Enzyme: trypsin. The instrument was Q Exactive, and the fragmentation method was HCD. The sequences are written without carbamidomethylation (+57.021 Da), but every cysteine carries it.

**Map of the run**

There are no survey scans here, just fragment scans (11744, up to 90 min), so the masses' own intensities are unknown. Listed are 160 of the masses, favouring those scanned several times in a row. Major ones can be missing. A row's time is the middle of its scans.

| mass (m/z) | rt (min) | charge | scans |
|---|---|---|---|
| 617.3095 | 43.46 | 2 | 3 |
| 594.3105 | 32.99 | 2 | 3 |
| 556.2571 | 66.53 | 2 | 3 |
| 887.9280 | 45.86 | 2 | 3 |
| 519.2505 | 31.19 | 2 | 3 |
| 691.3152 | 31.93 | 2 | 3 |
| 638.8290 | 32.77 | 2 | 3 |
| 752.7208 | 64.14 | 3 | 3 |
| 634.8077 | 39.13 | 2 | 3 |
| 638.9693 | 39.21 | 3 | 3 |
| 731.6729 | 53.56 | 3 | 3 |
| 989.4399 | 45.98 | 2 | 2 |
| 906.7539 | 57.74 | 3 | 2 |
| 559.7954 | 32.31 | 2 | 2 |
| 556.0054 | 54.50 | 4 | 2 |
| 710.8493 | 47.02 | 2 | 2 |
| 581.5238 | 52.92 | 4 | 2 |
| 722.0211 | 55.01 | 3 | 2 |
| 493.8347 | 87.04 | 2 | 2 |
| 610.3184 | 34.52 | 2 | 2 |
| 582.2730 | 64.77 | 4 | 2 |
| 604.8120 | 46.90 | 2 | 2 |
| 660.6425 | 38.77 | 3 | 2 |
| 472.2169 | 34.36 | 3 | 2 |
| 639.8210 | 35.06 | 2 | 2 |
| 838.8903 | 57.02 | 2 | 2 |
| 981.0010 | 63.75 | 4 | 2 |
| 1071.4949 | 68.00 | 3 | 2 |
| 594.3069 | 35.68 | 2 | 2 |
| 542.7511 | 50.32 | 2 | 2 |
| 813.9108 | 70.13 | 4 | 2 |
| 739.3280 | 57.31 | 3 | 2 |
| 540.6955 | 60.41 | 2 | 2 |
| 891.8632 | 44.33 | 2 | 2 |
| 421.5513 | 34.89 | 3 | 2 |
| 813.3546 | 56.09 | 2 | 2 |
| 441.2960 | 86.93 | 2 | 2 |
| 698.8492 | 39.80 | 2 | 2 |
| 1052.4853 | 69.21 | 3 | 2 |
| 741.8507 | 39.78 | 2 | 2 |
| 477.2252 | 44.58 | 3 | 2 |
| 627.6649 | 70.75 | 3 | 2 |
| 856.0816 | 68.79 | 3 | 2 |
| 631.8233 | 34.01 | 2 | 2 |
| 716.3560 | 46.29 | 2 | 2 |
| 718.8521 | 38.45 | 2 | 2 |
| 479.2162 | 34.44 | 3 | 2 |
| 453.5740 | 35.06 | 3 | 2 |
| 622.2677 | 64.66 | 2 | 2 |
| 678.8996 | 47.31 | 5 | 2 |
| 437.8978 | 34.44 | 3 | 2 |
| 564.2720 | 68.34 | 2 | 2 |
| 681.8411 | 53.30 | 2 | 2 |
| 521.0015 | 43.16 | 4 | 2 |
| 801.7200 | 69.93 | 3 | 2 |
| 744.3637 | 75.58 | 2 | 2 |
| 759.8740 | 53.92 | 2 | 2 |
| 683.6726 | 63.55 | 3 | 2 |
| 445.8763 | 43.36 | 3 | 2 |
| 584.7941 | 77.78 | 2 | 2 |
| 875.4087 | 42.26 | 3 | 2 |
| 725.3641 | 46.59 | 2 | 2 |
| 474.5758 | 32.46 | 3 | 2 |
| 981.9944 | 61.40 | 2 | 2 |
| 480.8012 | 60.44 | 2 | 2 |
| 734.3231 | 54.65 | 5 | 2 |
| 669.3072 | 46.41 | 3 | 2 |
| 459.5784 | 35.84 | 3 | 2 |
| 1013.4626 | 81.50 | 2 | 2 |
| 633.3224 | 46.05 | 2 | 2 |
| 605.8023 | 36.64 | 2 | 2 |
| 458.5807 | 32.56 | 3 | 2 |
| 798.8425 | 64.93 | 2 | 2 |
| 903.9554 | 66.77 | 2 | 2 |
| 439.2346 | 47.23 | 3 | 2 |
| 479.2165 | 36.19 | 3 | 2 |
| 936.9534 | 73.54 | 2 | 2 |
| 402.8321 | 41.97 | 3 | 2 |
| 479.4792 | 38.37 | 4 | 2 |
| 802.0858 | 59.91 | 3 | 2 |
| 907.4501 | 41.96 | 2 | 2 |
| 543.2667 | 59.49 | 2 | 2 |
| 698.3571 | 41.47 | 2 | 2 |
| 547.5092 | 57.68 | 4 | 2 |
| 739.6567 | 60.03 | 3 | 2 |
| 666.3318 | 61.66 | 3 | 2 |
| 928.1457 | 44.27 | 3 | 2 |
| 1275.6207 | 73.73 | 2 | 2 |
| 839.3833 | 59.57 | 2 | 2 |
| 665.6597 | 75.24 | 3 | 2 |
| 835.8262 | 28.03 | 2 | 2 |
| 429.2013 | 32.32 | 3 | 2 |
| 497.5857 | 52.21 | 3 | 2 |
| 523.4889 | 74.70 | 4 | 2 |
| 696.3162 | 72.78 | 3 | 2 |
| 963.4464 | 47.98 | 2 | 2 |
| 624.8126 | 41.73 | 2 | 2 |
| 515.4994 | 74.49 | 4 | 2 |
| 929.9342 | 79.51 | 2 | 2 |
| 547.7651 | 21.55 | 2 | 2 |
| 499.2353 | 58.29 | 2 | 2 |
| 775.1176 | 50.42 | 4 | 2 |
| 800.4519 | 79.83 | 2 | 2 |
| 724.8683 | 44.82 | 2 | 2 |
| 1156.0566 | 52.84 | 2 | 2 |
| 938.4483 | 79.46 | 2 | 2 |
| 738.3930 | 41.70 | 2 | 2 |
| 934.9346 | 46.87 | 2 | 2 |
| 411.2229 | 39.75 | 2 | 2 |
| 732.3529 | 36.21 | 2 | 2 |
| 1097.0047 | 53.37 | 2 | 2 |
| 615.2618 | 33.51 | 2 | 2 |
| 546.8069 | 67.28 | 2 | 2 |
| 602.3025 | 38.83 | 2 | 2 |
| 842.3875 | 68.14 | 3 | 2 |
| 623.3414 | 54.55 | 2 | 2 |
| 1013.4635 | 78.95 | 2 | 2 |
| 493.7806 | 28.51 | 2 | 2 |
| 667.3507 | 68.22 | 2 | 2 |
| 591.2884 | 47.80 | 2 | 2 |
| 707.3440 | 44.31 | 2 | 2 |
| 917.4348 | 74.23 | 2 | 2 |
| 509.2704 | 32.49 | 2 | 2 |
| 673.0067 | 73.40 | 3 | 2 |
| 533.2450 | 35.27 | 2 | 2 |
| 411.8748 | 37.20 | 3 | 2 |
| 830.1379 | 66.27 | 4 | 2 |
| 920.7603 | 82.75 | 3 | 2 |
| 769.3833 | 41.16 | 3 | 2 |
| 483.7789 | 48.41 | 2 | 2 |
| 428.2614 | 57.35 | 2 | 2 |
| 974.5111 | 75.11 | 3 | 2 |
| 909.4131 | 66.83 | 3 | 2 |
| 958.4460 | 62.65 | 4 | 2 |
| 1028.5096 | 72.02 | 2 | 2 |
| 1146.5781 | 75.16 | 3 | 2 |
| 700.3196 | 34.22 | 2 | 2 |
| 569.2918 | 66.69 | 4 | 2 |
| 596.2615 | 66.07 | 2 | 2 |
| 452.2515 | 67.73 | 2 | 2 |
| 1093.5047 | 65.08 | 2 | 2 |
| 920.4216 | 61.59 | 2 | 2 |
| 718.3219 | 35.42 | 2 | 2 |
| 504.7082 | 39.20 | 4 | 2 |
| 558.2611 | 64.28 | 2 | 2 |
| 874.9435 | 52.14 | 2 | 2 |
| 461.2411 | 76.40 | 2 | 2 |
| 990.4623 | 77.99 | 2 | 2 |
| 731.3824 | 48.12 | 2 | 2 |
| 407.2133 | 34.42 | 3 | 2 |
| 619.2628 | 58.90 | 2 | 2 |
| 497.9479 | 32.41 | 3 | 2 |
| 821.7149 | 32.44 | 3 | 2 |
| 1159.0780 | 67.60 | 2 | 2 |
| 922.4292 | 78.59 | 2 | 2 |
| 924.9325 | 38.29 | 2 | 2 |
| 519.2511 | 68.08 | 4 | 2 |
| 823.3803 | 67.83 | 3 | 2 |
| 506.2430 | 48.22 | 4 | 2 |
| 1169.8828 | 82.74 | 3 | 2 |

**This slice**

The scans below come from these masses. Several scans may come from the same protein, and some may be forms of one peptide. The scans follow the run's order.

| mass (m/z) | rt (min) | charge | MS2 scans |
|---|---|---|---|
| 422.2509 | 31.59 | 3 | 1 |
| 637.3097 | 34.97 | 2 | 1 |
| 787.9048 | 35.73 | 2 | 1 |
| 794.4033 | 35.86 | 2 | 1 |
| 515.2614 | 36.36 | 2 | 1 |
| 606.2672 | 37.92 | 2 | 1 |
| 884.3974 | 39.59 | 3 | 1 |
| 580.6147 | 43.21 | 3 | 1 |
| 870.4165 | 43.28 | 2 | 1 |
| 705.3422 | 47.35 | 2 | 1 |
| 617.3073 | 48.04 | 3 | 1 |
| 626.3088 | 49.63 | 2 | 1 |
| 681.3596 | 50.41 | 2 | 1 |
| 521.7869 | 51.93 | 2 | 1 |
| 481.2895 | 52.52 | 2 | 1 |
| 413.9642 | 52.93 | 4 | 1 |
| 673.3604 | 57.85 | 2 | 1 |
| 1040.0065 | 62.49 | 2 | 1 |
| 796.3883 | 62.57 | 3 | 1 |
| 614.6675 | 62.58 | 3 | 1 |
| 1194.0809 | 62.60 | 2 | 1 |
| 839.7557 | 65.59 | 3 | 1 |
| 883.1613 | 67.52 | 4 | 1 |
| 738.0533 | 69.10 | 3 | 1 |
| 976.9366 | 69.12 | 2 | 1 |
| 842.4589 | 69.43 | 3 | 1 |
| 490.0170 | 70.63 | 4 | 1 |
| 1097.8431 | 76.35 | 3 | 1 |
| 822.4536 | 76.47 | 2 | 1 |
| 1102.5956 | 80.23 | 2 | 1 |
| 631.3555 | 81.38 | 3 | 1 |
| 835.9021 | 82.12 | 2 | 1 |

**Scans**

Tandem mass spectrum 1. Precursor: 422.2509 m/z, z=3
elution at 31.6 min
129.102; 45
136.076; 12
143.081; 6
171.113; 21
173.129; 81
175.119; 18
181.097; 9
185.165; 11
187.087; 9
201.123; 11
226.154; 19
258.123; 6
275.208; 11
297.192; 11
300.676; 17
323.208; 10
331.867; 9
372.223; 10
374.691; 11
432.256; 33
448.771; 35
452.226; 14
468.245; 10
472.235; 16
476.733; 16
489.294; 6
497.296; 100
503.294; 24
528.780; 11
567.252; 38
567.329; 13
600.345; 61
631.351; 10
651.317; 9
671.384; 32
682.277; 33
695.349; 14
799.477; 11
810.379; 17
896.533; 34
Top candidate: LGTPPKAPASGLR (99%)
Peak identities:
- y10++, 497.296
- y6+, 600.345
- y9++, 448.771
- y9+, 896.533
- y4+, 432.256
- y7+, 671.384
- y5+, 503.294
- b2+, 171.113
- internal PK, 226.154
- y1+, 175.119
- y6++, 300.676
- y12-H2O++, 567.329
- internal PKA, 297.192
- y8+, 799.477
- internal PPK, 323.208
- y10+++, 331.867

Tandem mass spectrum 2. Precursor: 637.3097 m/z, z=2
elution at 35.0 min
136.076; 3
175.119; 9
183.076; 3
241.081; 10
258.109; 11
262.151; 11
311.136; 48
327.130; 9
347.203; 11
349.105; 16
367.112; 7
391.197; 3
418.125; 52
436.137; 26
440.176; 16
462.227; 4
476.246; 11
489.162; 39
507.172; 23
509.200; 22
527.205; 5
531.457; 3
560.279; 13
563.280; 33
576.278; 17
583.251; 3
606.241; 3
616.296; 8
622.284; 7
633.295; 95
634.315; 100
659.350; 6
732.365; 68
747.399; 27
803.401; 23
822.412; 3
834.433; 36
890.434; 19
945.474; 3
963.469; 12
Top candidate: [Gln->pyro-Glu]-QAQESIASEATR (90%)
Peak identities:
- y6+, 634.315
- b3+, 311.136
- y8+, 834.433
- y5+, 563.280
- y7+, 747.399
- b5-H2O+, 509.200
- b4+, 440.176
- y9+, 963.469
- y4+, 476.246
- internal QE, 258.109
- y3+, 347.203
- y1+, 175.119
- b6-H2O+, 622.284
- b5+, 527.205
- b2+, 183.076
- y9-H2O+, 945.474

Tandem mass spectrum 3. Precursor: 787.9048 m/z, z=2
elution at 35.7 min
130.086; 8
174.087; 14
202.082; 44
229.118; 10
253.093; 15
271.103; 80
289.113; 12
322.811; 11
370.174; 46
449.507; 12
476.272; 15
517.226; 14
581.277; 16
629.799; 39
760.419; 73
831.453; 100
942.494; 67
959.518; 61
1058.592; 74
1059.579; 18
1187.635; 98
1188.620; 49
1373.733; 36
Top candidate: NSSVEVQAGQVETVK (99%)
Peak identities:
- y8+, 831.453
- y11+, 1187.635
- b3-H2O+, 271.103
- y10+, 1058.592
- y7+, 760.419
- y9-NH3+, 942.494
- y9+, 959.518
- b4-H2O+, 370.174
- b2+, 202.082
- y13+, 1373.733
- y4+, 476.272
- b5+, 517.226
- a2+, 174.087
- b3+, 289.113
- internal VE, 229.118
- y1-NH3+, 130.086

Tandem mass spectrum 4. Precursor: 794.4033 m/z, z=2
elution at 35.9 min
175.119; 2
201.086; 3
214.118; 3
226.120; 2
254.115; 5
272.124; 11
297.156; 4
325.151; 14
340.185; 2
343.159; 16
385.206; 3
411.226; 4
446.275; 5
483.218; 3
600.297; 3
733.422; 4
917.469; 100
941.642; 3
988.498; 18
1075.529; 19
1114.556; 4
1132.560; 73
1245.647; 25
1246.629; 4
Top candidate: EAAALGSAPSATDTVAR (99%)
Peak identities:
- y9+, 917.469
- y12+, 1132.560
- y13+, 1245.647
- y11+, 1075.529
- y10+, 988.498
- b4+, 343.159
- b4-H2O+, 325.151
- b3+, 272.124
- y4+, 446.275
- b3-H2O+, 254.115
- y12-H2O+, 1114.556
- b7+, 600.297
- b2+, 201.086
- internal AAA, 214.118
- y1+, 175.119

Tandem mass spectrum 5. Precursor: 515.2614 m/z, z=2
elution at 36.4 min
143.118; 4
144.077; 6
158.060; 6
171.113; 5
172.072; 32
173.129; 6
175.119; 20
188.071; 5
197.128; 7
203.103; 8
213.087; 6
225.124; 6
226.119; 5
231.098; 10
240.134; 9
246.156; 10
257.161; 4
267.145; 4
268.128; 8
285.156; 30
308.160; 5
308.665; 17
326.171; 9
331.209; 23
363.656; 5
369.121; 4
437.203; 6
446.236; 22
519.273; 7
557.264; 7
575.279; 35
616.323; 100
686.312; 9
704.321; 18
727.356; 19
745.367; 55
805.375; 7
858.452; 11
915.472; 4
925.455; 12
Top candidate: NGIEPCIAR (99%)
Peak identities:
- y5+, 616.323
- y6+, 745.367
- b2+, 172.072
- b3+, 285.156
- y1+, 175.119
- y6-H2O+, 727.356
- y5++, 308.665
- y7+, 858.452
- y2+, 246.156
- b3-NH3+, 268.128
- y4+, 519.273
- a2+, 144.077
- internal GI, 171.113
- internal GI-CO, 143.118
- a3+, 257.161
- y8+, 915.472
- b3-H2O+, 267.145

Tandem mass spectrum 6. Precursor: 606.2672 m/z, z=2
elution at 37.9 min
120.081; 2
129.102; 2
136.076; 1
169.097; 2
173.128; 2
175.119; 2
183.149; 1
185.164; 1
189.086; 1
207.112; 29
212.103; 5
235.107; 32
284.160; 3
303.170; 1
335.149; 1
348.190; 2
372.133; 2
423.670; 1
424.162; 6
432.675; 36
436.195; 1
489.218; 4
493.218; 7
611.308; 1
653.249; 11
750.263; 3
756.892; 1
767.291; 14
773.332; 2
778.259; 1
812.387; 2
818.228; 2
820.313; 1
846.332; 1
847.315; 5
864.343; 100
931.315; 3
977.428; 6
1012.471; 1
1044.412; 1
Top candidate: SFIPNCGTCR (99%)
Peak identities:
- y7+, 864.343
- y7++, 432.675
- b2+, 235.107
- a2+, 207.112
- y6+, 767.291
- y5+, 653.249
- y4+, 493.218
- y7-NH3++, 424.162
- y8+, 977.428
- y7-NH3+, 847.315
- internal PN, 212.103
- y8++, 489.218
- y6-NH3+, 750.263
- immonium F, 120.081
- y1+, 175.119
- b3+, 348.190
- internal PNC, 372.133
- y3+, 436.195
- y2+, 335.149
- y7-H2O++, 423.670
- y7-H2O+, 846.332

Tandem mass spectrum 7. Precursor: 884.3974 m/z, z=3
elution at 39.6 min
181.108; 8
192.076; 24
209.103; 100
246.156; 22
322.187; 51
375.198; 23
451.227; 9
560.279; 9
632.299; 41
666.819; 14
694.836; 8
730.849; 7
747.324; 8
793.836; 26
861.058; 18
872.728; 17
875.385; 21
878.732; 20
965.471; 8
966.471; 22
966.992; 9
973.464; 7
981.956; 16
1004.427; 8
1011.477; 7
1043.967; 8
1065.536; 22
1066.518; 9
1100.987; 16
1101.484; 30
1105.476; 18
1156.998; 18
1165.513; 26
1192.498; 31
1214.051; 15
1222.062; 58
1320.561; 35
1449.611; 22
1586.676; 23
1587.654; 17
Top candidate: AHLENSGGSLVHEGASTEQDAAN[Deamidated]EAR (80%)
Peak identities:
- b2+, 209.103
- y24++, 1222.062
- b3+, 322.187
- y6+, 632.299
- y13+, 1320.561
- y11+, 1192.498
- y22++ isotope, 1101.484
- y23++, 1165.513
- y15++, 793.836
- y15+, 1586.676
- y3+, 375.198
- y2+, 246.156
- b10+, 966.471
- b11+, 1065.536
- y14+, 1449.611
- y8+, 875.385
- precursor-NH3+++, 878.732
- y10+, 1105.476
- y23-NH3++, 1156.998
- y22++, 1100.987
- b4+, 451.227
- y7+, 747.324
- a2+, 181.108
- b14++, 694.836
- y9+, 1004.427
- y21++, 1043.967

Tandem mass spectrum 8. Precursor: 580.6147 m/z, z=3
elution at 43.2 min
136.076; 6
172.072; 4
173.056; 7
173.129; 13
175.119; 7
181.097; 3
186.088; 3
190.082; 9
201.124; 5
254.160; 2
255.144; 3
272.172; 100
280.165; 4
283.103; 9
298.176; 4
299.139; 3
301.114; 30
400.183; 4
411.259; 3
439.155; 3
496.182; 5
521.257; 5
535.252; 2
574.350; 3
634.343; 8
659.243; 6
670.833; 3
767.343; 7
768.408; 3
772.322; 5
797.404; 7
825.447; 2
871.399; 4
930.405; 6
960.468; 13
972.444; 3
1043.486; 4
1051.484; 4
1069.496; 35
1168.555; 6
Top candidate: DGQVPTVLYGHGEDPR (99%)
Peak identities:
- y2+, 272.172
- b3+, 301.114
- b3-H2O+, 283.103
- y1+, 175.119
- b2+, 173.056
- y7+, 767.343
- y8+, 930.405
- immonium Y, 136.076
- b4+, 400.183
- y9+, 1043.486
- internal VPT, 298.176
- internal VPT-H2O, 280.165
- internal HGED, 439.155
- y12++, 670.833
- y2-NH3+, 255.144
- internal GQ, 186.088
- internal PTVL, 411.259
- y2-H2O+, 254.160
Looks chimeric with: SIYYITGESK (2+), giving b2+ 201.124, y5+ 521.257, y6+ 634.343, y7+ 797.404, y8+ 960.468

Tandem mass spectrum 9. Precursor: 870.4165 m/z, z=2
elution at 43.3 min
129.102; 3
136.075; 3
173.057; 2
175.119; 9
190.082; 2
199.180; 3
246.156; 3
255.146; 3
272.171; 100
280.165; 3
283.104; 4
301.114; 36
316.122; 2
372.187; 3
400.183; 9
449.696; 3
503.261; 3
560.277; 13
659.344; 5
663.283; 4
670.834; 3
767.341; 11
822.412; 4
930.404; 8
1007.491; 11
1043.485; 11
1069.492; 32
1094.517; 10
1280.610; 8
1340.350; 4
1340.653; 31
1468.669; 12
The same neutral mass as scan 8, at another charge and at about the same time. Recurring here: that scan's b3+, b4+, y1+, y2+, y7+, y8+, y9+ and y12++.
Top candidate: DGQVPTVLYGHGEDPR (90%)
Peak identities:
- y2+, 272.171
- b3+, 301.114
- y12+, 1340.653
- b14+, 1468.669
- y7+, 767.341
- y9+, 1043.485
- b4+, 400.183
- y1+, 175.119
- y8+, 930.404
- b3-H2O+, 283.104
- immonium Y, 136.075
- y12++, 670.834
- a4+, 372.187
- y2-NH3+, 255.146
- b2+, 173.057

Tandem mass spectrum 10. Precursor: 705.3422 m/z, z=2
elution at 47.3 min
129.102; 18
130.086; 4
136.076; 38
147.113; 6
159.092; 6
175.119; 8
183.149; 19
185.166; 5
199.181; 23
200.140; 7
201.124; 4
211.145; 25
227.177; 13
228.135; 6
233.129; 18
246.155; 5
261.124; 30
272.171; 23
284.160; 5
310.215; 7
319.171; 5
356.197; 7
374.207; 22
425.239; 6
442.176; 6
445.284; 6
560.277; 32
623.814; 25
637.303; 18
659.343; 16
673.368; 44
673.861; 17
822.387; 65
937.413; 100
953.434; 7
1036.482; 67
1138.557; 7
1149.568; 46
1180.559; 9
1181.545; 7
Top candidate: YPLVDGQGNFGSR (99%)
Peak identities:
- y9+, 937.413
- y10+, 1036.482
- y8+, 822.387
- y11+, 1149.568
- immonium Y, 136.076
- b2+, 261.124
- internal PL, 211.145
- y12++, 623.814
- b3+, 374.207
- internal PL-CO, 183.149
- a2+, 233.129
- y6+, 637.303
- y1+, 175.119
- internal PLV, 310.215
- b3-H2O+, 356.197
- internal PLVD, 425.239
- y3+, 319.171

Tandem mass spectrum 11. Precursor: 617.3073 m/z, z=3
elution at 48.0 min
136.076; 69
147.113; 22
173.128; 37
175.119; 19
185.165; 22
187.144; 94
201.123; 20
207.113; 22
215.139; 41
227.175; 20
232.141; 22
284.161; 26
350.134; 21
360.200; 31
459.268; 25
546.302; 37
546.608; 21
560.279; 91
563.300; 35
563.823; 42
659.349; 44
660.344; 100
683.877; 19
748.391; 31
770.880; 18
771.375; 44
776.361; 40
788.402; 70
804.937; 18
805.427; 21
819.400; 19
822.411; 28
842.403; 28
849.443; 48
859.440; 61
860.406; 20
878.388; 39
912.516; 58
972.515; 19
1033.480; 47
Top candidate: YADALGSAELAQNSVQGR (99%)
Peak identities:
- y6+, 660.344
- y7+, 788.402
- immonium Y, 136.076
- y8+, 859.440
- y7-NH3+, 771.375
- b9+, 878.388
- y5+, 546.302
- y3+, 360.200
- y8-NH3+, 842.403
- y4+, 459.268
- y2+, 232.141
- a2+, 207.113
- b3+, 350.134
- y1+, 175.119
- y9+, 972.515

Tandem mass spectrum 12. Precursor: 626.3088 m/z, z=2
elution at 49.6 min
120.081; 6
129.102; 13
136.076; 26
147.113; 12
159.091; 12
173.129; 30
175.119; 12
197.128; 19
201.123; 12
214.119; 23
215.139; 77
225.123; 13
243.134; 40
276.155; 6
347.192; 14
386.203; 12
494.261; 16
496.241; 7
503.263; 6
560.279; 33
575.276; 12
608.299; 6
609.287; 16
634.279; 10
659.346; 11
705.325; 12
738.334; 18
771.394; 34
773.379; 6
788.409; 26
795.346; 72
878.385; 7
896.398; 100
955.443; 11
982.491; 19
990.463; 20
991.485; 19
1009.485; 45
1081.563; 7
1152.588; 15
Top candidate: ELLTGEDFAEK (99%)
Peak identities:
- y8+, 896.398
- a2+, 215.139
- y7+, 795.346
- y9+, 1009.485
- b2+, 243.134
- y6+, 738.334
- y5+, 609.287
- y4+, 494.261
- y3+, 347.192
- b2-H2O+, 225.123
- y1-H2O+, 129.102
- y1+, 147.113
- y9-H2O++, 496.241
- y8-H2O+, 878.385
- y2+, 276.155
- immonium F, 120.081

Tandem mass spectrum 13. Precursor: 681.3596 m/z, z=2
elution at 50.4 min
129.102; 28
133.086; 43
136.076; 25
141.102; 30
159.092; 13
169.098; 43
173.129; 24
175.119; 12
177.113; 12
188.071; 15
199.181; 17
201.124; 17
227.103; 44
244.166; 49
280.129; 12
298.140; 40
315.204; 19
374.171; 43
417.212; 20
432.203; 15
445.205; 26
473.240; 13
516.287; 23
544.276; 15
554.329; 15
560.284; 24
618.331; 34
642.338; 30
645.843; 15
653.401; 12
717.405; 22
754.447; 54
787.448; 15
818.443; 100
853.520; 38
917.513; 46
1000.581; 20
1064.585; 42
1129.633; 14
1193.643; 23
Top candidate: APEFVTVGM[Oxidation]VAPK (99%)
Peak identities:
- y8+, 818.443
- y8-CH4SO+, 754.447
- y2+, 244.166
- y9+, 917.513
- internal PE, 227.103
- b2+, 169.098
- internal PEF, 374.171
- y10+, 1064.585
- b3+, 298.140
- y9-CH4SO+, 853.520
- y6+, 618.331
- a2+, 141.102
- y1-H2O+, 129.102
- b4+, 445.205
- internal VT-CO, 173.129
- y11+, 1193.643
- y7+, 717.405
- a4+, 417.212
- y10-CH4SO+, 1000.581
- y3+, 315.204
- internal VT, 201.124
- y12++, 645.843
- b5+, 544.276
- y6-CH4SO+, 554.329
- y11-CH4SO+, 1129.633
- internal PEFV, 473.240
- b3-H2O+, 280.129
- y7-CH4SO+, 653.401

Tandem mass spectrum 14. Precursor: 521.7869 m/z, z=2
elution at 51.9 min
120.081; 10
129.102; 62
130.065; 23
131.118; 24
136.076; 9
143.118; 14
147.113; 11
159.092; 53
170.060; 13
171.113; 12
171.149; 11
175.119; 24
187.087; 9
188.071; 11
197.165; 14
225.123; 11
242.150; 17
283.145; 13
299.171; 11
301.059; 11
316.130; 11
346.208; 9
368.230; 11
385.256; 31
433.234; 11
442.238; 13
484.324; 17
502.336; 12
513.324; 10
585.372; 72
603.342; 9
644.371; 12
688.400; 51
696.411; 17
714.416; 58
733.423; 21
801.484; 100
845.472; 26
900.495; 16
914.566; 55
Top candidate: AAWETVPLR (98%)
Peak identities:
- y5+, 585.372
- y6+, 714.416
- immonium W, 159.092
- y3+, 385.256
- y1+, 175.119
- y6-H2O+, 696.411
- y4+, 484.324
- y7+, 900.495
- y7-NH3++, 442.238
- y3-NH3+, 368.230

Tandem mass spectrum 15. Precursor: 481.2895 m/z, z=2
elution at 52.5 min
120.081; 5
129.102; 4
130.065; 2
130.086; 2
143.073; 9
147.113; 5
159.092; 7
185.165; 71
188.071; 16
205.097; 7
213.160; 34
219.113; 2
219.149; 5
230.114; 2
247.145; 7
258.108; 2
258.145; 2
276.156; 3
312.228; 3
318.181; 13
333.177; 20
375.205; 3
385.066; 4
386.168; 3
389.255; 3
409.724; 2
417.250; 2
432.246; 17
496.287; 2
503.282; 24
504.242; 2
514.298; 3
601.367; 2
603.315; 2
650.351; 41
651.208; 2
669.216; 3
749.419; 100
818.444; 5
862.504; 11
Top candidate: VIVFAVGEK (99%)
Peak identities:
- y7+, 749.419
- a2+, 185.165
- y6+, 650.351
- b2+, 213.160
- y5+, 503.282
- y3+, 333.177
- y4+, 432.246
- internal VFA, 318.181
- y8+, 862.504
- internal VF, 247.145
- internal VF-CO, 219.149
- y1+, 147.113
- immonium F, 120.081
- y1-H2O+, 129.102
- b3+, 312.228
- y2+, 276.156
- internal FAVG, 375.205
- internal FA, 219.113
- y2-H2O+, 258.145
- internal VFAV, 417.250
- y1-NH3+, 130.086

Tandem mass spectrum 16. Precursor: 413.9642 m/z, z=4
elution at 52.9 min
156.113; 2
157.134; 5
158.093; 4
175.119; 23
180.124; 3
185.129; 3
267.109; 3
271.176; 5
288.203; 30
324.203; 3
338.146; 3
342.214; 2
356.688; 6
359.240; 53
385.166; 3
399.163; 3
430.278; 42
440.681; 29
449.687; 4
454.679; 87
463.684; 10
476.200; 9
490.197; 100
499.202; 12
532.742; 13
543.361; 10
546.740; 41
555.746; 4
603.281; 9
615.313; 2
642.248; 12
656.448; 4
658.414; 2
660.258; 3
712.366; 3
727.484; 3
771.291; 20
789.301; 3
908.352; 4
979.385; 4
Top candidate: ESDRGDEHALLAALR (99%)
Peak identities:
- b9-H2O++, 490.197
- b8-H2O++, 454.679
- y3+, 359.240
- y4+, 430.278
- b10-H2O++, 546.740
- y2+, 288.203
- y1+, 175.119
- b7-H2O+, 771.291
- b6-H2O+, 642.248
- b9++, 499.202
- y5+, 543.361
- b8++, 463.684
- b11-H2O++, 603.281
- y2-NH3+, 271.176
- internal AL-CO, 157.134
- b9-H2O+, 979.385
- y6+, 656.448
- y1-NH3+, 158.093
- b8-H2O+, 908.352
- b10++, 555.746
- y3++, 180.124
- b6+, 660.258
- y7+, 727.484
- internal EH, 267.109
- b7+, 789.301
- internal EHA, 338.146
- internal AL, 185.129
- y3-NH3+, 342.214

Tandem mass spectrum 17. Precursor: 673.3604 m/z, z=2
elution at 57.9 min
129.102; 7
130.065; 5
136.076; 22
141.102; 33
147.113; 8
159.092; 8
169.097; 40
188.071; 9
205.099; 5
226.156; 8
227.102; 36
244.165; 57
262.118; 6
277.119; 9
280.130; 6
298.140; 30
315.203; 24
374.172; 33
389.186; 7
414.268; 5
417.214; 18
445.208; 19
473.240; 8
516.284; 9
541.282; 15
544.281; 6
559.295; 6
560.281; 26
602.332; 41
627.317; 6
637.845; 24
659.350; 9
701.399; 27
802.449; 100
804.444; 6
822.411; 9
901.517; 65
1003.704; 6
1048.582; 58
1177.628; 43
Compared with scan 13, this peptide measures about 16.00 Da lighter. The peaks in common include that scan's b2+, b3+, b4+, b5+, y2+ and y3+. Shifted by that mass: that scan's y6+ to 602.332, y7+ to 701.399, y8+ to 802.449, y9+ to 901.517, y10+ to 1048.582.
Top candidate: APEFVTVGMVAPK (99%)
Peak identities:
- y8+, 802.449
- y9+, 901.517
- y10+, 1048.582
- y2+, 244.165
- y11+, 1177.628
- y6+, 602.332
- b2+, 169.097
- internal PE, 227.102
- a2+, 141.102
- internal PEF, 374.172
- b3+, 298.140
- y7+, 701.399
- y12++, 637.845
- y3+, 315.203
- b4+, 445.208
- a4+, 417.214
- y10-NH3++, 516.284
- internal EF, 277.119
- internal PEFV, 473.240
- y2-H2O+, 226.156
- y1+, 147.113
- y1-H2O+, 129.102
- internal TVGM, 389.186
- b6-H2O+, 627.317
- b5+, 544.281
- b3-H2O+, 280.130
- y4+, 414.268

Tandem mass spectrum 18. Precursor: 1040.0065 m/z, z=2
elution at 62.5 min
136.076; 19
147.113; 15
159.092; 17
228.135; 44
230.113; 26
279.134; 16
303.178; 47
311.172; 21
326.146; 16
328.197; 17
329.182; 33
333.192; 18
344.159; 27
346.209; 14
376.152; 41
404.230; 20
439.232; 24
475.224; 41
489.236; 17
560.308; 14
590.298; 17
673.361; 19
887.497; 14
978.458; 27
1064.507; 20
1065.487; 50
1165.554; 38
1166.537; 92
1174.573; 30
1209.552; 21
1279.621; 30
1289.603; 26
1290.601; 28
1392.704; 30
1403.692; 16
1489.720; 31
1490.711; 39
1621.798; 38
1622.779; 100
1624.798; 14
Top candidate: LPYDVSLDGDDTIVVGDQR at M+2 (90%)
Peak identities:
- y2+, 303.178
- internal PYD, 376.152
- y4+, 475.224
- y14+, 1489.720
- y11+, 1174.573
- y12+ isotope, 1290.601
- y12+, 1289.603
- y6+, 673.361
- immonium Y, 136.076
- b4+, 489.236
- y8+, 887.497
- a3+, 346.209

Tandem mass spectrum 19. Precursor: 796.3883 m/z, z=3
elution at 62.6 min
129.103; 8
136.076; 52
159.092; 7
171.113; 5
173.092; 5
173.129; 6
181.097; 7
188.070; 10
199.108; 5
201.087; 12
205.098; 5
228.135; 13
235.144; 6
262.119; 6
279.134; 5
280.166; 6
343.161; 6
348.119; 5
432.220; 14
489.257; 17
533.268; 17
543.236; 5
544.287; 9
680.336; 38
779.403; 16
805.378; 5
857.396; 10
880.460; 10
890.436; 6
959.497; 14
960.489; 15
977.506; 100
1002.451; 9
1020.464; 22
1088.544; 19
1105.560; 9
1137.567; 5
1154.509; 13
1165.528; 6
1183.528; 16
Top candidate: AELGGDLSGGYYVQPTVFTGNNK (99%)
Peak identities:
- y9+, 977.506
- immonium Y, 136.076
- y6+, 680.336
- b11+, 1020.464
- y10-NH3+, 1088.544
- y5+, 533.268
- y9++, 489.257
- b12+, 1183.528
- y7+, 779.403
- y9-NH3+, 960.489
- y4+, 432.220
- y9-H2O+, 959.497
- internal VQ, 228.135
- b2+, 201.087
- y8+, 880.460
- b10+, 857.396
- y10+, 1105.560
- b11-H2O+, 1002.451
- y10-H2O++, 544.287
- y1-H2O+, 129.103
- internal PT-H2O, 181.097
- b12-H2O+, 1165.528
- internal LGGD, 343.161
- internal PT, 199.108
- internal LG, 171.113
- a2+, 173.092
- b6+, 543.236

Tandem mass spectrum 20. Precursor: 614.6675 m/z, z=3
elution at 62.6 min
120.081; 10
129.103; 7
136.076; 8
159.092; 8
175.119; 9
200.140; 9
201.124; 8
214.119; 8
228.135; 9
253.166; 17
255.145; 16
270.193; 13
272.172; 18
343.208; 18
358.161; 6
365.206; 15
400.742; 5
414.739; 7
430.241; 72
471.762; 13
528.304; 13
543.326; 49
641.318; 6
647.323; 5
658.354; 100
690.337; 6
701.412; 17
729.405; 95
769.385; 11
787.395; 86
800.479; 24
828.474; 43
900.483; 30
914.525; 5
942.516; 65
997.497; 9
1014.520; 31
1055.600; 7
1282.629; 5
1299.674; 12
Top candidate: LRPSFGAVNLEDISAPR (99%)
Peak identities:
- b7+, 729.405
- y7+, 787.395
- y4+, 430.241
- b9+, 942.516
- y5+, 543.326
- b8+, 828.474
- y9+, 1014.520
- y8+, 900.483
- a8+, 800.479
- y3+, 343.208
- y2+, 272.172
- b2-NH3+, 253.166
- a7+, 701.412
- y2-NH3+, 255.145
- b7++, 365.206
- b10++, 528.304
- b9++, 471.762
- b2+, 270.193
- b12+, 1299.674
- y7-H2O+, 769.385
- immonium F, 120.081
- internal NL-CO, 200.140
- internal NL, 228.135
- y1+, 175.119
- y9-NH3+, 997.497
- internal IS, 201.124
- internal VN, 214.119
- b10+, 1055.600
- b8++, 414.739
- internal LED, 358.161
- a9+, 914.525

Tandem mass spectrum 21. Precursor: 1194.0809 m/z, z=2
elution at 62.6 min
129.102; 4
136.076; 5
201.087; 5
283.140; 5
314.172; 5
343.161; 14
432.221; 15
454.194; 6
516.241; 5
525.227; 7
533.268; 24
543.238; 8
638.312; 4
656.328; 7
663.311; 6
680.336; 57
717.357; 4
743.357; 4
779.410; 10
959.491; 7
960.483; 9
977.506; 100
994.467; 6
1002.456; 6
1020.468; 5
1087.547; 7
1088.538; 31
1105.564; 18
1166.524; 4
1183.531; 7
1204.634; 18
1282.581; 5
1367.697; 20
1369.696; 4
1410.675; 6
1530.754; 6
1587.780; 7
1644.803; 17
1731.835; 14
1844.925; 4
The same neutral mass as scan 19, at another charge and at about the same time. Shared peaks include that scan's b11+, b12+, y4+, y5+, y6+, y7+, y9+ and y10+.
Top candidate: AELGGDLSGGYYVQPTVFTGNNK (99%)
Peak identities:
- y9+, 977.506
- y6+, 680.336
- y10-NH3+, 1088.538
- y5+, 533.268
- y12+, 1367.697
- y10+, 1105.564
- y11+, 1204.634
- y15+, 1644.803
- y4+, 432.221
- internal LGGD, 343.161
- y16+, 1731.835
- y7+, 779.410
- y9-NH3+, 960.483
- b6+, 543.238
- b6-H2O+, 525.227
- b12+, 1183.531
- y14+, 1587.780
- b7+, 656.328
- y10-H2O+, 1087.547
- y9-H2O+, 959.491
- b11-H2O+, 1002.456
- y13+, 1530.754
- y6-NH3+, 663.311
- b2+, 201.087
- b11+, 1020.468
- immonium Y, 136.076
- y5-NH3+, 516.241
- b3+, 314.172
- b7-H2O+, 638.312
- y17+, 1844.925
- b8+, 743.357
- y1-H2O+, 129.102

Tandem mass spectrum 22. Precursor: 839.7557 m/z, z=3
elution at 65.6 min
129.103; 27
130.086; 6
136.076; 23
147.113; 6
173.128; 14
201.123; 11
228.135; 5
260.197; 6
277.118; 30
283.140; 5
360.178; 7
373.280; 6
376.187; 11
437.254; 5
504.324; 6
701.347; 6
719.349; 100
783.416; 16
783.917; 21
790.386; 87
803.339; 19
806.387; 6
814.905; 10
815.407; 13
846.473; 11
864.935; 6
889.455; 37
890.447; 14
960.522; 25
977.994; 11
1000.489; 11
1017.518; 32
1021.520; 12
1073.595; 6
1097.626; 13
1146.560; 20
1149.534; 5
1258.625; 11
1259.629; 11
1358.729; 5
Top candidate: DDKTDEVKVEVLEQVAPNFEGR (90%)
Peak identities:
- y6+, 719.349
- y7+, 790.386
- y8+, 889.455
- y9+, 1017.518
- internal FE, 277.118
- y10+, 1146.560
- b7+, 803.339
- b14++ isotope, 815.407
- y9-NH3+, 1000.489
- y11+, 1259.629
- b11+, 1258.625
- b14++, 814.905
- y6++, 360.178
- y6-H2O+, 701.347
- b14-NH3++, 806.387
- internal APN, 283.140
- y12+, 1358.729
- internal QV, 228.135

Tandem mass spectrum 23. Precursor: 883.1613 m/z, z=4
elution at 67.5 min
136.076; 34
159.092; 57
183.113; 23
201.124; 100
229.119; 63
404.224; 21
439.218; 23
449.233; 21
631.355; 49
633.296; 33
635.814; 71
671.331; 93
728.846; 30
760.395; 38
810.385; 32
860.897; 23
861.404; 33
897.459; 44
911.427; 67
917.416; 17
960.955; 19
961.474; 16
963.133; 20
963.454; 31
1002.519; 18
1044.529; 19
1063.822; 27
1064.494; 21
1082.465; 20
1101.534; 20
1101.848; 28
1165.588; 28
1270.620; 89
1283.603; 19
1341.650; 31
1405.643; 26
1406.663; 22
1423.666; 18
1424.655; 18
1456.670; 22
Top candidate: EVLDADPSHPYAQWVTTYDAPEFHESVAQAR (99%)
Peak identities:
- a2+, 201.124
- y12++, 671.331
- y11+, 1270.620
- y11++, 635.814
- y16++, 911.427
- b2+, 229.119
- immonium W, 159.092
- y6+, 631.355
- y8+, 897.459
- y7+, 760.395
- immonium Y, 136.076
- y15++ isotope, 861.404
- y14++, 810.385
- y12+, 1341.650
- y13++, 728.846
- b13-H2O+, 1405.643
- y15++, 860.897
- b4-H2O+, 439.218
- y13+, 1456.670
- y8++, 449.233
- y25+++, 963.133
- y22++, 1283.603
- y9+, 1044.529
- y17++, 960.955
- b13+, 1423.666

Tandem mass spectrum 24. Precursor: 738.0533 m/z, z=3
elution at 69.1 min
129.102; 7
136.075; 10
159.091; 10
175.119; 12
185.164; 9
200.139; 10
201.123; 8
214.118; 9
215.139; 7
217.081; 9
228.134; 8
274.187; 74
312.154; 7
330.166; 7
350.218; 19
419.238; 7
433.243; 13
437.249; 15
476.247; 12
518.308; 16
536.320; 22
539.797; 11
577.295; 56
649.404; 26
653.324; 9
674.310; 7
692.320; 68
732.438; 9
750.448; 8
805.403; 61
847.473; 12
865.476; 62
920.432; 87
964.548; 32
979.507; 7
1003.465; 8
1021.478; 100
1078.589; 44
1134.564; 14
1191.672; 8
Top candidate: VLHSVLTDVNLTDLDTSDVR (99%)
Peak identities:
- y9+, 1021.478
- y8+, 920.432
- y2+, 274.187
- y6+, 692.320
- b8+, 865.476
- y7+, 805.403
- y5+, 577.295
- b10+, 1078.589
- b9+, 964.548
- b6+, 649.404
- b5+, 536.320
- b3+, 350.218
- b5-H2O+, 518.308
- b4+, 437.249
- y10+, 1134.564
- b8++, 433.243
- b8-H2O+, 847.473
- y1+, 175.119
- y4+, 476.247
- b10++, 539.797
- internal NL-CO, 200.139
- internal VN, 214.118
- a2+, 185.164
- b7-H2O+, 732.438
- internal TD, 217.081
- b7+, 750.448
- internal NL, 228.134
- b11+, 1191.672
- y9-H2O+, 1003.465
- internal LTD, 330.166
- internal LT, 215.139
- internal LTD-H2O, 312.154
- y6-H2O+, 674.310
- b4-H2O+, 419.238

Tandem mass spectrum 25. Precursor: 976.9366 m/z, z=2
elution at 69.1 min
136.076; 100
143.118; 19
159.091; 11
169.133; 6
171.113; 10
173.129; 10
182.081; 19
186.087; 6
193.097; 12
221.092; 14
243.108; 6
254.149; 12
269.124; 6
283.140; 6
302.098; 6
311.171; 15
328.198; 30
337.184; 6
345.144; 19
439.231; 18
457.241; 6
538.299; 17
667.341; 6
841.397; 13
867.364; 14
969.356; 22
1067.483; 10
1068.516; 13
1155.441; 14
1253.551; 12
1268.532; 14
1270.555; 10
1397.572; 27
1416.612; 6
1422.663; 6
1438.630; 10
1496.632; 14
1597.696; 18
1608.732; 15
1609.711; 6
Top candidate: GLGGATVELWHADDEGYY (99%)
Peak identities:
- immonium Y, 136.076
- y11+, 1397.572
- y8+, 969.356
- y2+, 345.144
- a2+, 143.118
- y1+, 182.081
- y13+, 1597.696
- b6-H2O+, 439.231
- b7-H2O+, 538.299
- b16+, 1608.732
- y9+, 1155.441
- internal GY, 221.092
- y10+, 1268.532
- y12+, 1496.632
- internal GY-CO, 193.097
- immonium W, 159.091
- b2+, 171.113
- internal ADD, 302.098
- internal GGA, 186.087
- b6+, 457.241
- b8-H2O+, 667.341
- b14+, 1422.663

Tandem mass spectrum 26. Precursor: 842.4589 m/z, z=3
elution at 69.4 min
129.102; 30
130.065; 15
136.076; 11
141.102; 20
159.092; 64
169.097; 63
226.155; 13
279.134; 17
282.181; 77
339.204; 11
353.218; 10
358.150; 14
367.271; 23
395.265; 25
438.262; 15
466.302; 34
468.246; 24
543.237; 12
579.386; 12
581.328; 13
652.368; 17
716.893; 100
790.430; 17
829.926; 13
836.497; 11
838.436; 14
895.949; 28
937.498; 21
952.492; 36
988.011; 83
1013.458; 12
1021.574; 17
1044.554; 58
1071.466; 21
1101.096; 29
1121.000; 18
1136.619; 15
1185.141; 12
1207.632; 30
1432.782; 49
Top candidate: GVPALIAIDQDPKGEGQALALSYAK (99%)
Peak identities:
- y14++, 716.893
- y19++, 988.011
- internal PAL, 282.181
- internal PA, 169.097
- y20++, 1044.554
- y14+, 1432.782
- y18++, 952.492
- internal PALIA, 466.302
- a2+, 129.102
- y12+, 1207.632
- y21++, 1101.096
- y17++, 895.949
- internal PALI, 395.265
- y4+, 468.246
- b19++, 937.498
- internal PA-CO, 141.102
- y10+, 1021.574
- y6+, 652.368
- y23+++, 790.430
- y22++, 1136.619
- y16++, 838.436
- a3+, 226.155
- y5+, 581.328
- y16-NH3++, 829.926
- internal PALIAI, 579.386
- y23++, 1185.141
- immonium Y, 136.076

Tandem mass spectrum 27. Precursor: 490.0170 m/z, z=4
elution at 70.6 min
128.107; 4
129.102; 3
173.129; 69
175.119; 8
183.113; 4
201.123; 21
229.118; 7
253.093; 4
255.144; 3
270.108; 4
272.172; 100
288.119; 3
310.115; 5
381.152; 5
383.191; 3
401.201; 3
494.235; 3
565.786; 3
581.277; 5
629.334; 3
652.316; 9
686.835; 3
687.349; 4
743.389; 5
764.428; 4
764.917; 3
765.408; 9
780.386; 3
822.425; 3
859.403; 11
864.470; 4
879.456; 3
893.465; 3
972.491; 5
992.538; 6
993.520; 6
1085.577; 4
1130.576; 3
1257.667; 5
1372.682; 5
Top candidate: TVLDTALLHEVIAGHDPR (99%)
Peak identities:
- y2+, 272.172
- a2+, 173.129
- b2+, 201.123
- y7+, 765.408
- y6+, 652.316
- y1+, 175.119
- internal LD, 229.118
- y9+, 993.520
- internal AGHD, 381.152
- y5+, 581.277
- internal GHD, 310.115
- b2-H2O+, 183.113
- y8+, 864.470
- internal HD, 253.093
- internal DTA-H2O, 270.108
- y14++, 764.917
- y2-NH3+, 255.144
- internal DTA, 288.119
- y10+, 1130.576
- internal LDTA, 401.201
- y10++, 565.786
- y15++, 822.425

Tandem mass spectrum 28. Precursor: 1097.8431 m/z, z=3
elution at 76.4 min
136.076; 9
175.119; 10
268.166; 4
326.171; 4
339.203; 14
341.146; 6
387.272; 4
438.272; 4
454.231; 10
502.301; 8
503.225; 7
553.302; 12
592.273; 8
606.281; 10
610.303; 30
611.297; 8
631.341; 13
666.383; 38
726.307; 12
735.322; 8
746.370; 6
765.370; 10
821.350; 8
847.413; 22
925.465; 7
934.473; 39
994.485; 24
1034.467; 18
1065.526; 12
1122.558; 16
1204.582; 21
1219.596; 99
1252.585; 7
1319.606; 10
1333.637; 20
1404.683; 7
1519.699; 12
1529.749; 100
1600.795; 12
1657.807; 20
Top candidate: GYQTAADNPDQAAQDLIDANPGAFTDEDLVR (99%)
Peak identities:
- y11+, 1219.596
- y11++, 610.303
- y8+, 994.485
- y7+, 847.413
- y12+, 1333.637
- y5+, 631.341
- y14+, 1519.699
- y9+, 1065.526
- y1+, 175.119
- immonium Y, 136.076
- b8+, 821.350
- b6+, 592.273
- y4+, 502.301
- b5-H2O+, 503.225
- y13+, 1404.683
- y6+, 746.370
- internal PDQ, 341.146
- y3+, 387.272
Looks chimeric with: VIDPLGAPIDGLGEIESTENR (2+), giving y5+ 606.281, b7+ 666.383, y6+ 735.322, y11+ 1204.582, y12+ 1319.606, y14+ 1529.749, y16+ 1657.807

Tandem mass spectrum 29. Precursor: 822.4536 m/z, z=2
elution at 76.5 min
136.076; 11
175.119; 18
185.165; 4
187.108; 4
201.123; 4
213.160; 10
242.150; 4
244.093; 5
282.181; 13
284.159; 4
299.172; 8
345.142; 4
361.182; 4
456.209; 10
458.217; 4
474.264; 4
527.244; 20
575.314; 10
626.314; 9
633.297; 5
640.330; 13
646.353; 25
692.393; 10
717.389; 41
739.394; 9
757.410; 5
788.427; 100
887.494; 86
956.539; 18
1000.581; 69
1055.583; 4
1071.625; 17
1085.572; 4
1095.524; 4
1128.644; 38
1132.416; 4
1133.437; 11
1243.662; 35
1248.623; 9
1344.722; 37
Top candidate: VSITDGALVAAATLADR (99%)
Peak identities:
- y8+, 788.427
- y9+, 887.494
- y10+, 1000.581
- y7+, 717.389
- y12+, 1128.644
- y14+, 1344.722
- y13+, 1243.662
- y6+, 646.353
- y1+, 175.119
- y11+, 1071.625
- b3-H2O+, 282.181
- y5+, 575.314
- internal LV, 213.160
- b7-H2O+, 626.314
- b8-H2O+, 739.394
- b8+, 757.410
- internal DGA, 244.093
- internal SI, 201.123
- internal GAL, 242.150
- y4+, 474.264
- b2+, 187.108
- y3+, 361.182
- internal LV-CO, 185.165
- internal TDGA, 345.142

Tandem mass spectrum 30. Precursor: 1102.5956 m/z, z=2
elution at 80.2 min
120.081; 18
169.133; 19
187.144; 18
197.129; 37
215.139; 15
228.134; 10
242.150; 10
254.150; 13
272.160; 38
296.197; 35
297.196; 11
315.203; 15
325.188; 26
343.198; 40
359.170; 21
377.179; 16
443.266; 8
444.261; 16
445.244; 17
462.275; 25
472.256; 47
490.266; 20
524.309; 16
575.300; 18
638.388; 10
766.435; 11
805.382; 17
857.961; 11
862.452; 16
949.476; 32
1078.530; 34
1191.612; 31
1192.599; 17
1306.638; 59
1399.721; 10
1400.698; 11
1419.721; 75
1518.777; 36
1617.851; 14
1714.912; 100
Top candidate: TLGAFPVVIDLESSTVEEVAK (90%)
Peak identities:
- y16+, 1714.912
- y13+, 1419.721
- y12+, 1306.638
- b5-H2O+, 472.256
- b4+, 343.198
- b3+, 272.160
- b2-H2O+, 197.129
- y14+, 1518.777
- internal PVV, 296.197
- y10+, 1078.530
- y9+, 949.476
- y11+, 1191.612
- b4-H2O+, 325.188
- b5+, 490.266
- immonium F, 120.081
- y5+, 575.300
- a2+, 187.144
- y8+, 862.452
- internal PVVID, 524.309
- b2+, 215.139
- a4+, 315.203
- y15+, 1617.851
- b3-H2O+, 254.150
- y16++, 857.961
- internal LGA, 242.150
- internal FPVV, 443.266

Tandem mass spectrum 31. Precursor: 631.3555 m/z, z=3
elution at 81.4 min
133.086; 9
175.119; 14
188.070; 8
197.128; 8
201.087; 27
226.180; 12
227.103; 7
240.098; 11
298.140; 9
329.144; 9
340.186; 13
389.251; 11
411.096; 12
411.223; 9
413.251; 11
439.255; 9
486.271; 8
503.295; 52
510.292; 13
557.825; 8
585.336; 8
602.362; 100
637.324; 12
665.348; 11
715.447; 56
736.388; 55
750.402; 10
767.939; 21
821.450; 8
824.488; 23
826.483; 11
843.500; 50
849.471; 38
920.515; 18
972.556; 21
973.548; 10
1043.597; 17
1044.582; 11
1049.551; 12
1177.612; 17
Top candidate: VPELPEAIAEQLVNTIR (98%)
Peak identities:
- y5+, 602.362
- y6+, 715.447
- b7+, 736.388
- y4+, 503.295
- y7+, 843.500
- b8+, 849.471
- internal EA, 201.087
- y8+, 972.556
- b9+, 920.515
- b11+, 1177.612
- y1+, 175.119
- internal PEL, 340.186
- b10+, 1049.551
- internal PELPEA, 637.324
- y7-NH3+, 826.483
- y7-H2O++, 413.251
- y3+, 389.251
- b6+, 665.348
- internal LPEA, 411.223
- b4+, 439.255
- internal PEA, 298.140
- internal AEQ, 329.144
- y5-NH3+, 585.336
- y4-NH3+, 486.271
- b2+, 197.128
- internal PE, 227.103

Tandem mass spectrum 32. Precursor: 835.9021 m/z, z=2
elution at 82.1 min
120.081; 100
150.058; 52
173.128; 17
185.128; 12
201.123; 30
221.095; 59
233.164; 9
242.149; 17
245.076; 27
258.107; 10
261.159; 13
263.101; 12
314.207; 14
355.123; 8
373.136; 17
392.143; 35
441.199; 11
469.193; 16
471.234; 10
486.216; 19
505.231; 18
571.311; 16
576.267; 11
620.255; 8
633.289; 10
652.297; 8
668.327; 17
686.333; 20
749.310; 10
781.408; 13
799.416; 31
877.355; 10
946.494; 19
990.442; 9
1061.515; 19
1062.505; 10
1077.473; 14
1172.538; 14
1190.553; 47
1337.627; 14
Top candidate: SLIQEDIFDEFLAM (99%)
Peak identities:
- immonium F, 120.081
- y2+, 221.095
- y1+, 150.058
- b10+, 1190.553
- internal FDE, 392.143
- b7+, 799.416
- b2+, 201.123
- internal ED, 245.076
- b6+, 686.333
- b8+, 946.494
- b9+, 1061.515
- internal IQED, 486.216
- internal EDIF, 505.231
- internal IQ, 242.149
- b6-H2O+, 668.327
- internal QED, 373.136
- a2+, 173.128
- b5+, 571.311
- b11+, 1337.627
- b10-H2O+, 1172.538
- b3+, 314.207
- b7-H2O+, 781.408
- internal IF, 261.159
- internal FD, 263.101
- internal LA, 185.128
- internal QE, 258.107
- internal IF-CO, 233.164
- internal QED-H2O, 355.123

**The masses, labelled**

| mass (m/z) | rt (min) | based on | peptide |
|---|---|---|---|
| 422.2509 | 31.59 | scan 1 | LGTPPKAPASGLR |
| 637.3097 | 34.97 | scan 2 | [Gln->pyro-Glu]-QAQESIASEATR |
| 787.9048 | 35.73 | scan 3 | NSSVEVQAGQVETVK |
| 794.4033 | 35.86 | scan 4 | EAAALGSAPSATDTVAR |
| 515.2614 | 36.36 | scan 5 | NGIEPCIAR |
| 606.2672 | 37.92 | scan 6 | SFIPNCGTCR |
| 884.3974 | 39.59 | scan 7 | AHLENSGGSLVHEGASTEQDAAN[Deamidated]EAR (uncertain) |
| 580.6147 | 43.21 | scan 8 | DGQVPTVLYGHGEDPR |
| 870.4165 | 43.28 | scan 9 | DGQVPTVLYGHGEDPR |
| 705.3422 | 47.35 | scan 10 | YPLVDGQGNFGSR |
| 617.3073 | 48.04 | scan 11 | YADALGSAELAQNSVQGR |
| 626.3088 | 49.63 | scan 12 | ELLTGEDFAEK |
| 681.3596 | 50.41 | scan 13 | APEFVTVGM[Oxidation]VAPK |
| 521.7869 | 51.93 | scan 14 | AAWETVPLR |
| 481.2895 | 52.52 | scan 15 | VIVFAVGEK |
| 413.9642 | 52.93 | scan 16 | ESDRGDEHALLAALR |
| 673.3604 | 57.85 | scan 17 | APEFVTVGMVAPK |
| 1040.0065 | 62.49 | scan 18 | LPYDVSLDGDDTIVVGDQR at M+2 |
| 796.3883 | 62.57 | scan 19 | AELGGDLSGGYYVQPTVFTGNNK |
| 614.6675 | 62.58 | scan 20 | LRPSFGAVNLEDISAPR |
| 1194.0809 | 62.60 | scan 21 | AELGGDLSGGYYVQPTVFTGNNK |
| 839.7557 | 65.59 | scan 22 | DDKTDEVKVEVLEQVAPNFEGR |
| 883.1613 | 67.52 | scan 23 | EVLDADPSHPYAQWVTTYDAPEFHESVAQAR |
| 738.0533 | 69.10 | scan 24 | VLHSVLTDVNLTDLDTSDVR |
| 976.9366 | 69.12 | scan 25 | GLGGATVELWHADDEGYY |
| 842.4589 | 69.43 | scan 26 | GVPALIAIDQDPKGEGQALALSYAK |
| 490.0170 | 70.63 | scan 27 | TVLDTALLHEVIAGHDPR |
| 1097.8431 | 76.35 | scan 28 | GYQTAADNPDQAAQDLIDANPGAFTDEDLVR |
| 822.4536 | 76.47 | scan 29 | VSITDGALVAAATLADR |
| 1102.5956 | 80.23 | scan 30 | TLGAFPVVIDLESSTVEEVAK |
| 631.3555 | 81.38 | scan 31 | VPELPEAIAEQLVNTIR |
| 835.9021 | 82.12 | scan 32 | SLIQEDIFDEFLAM |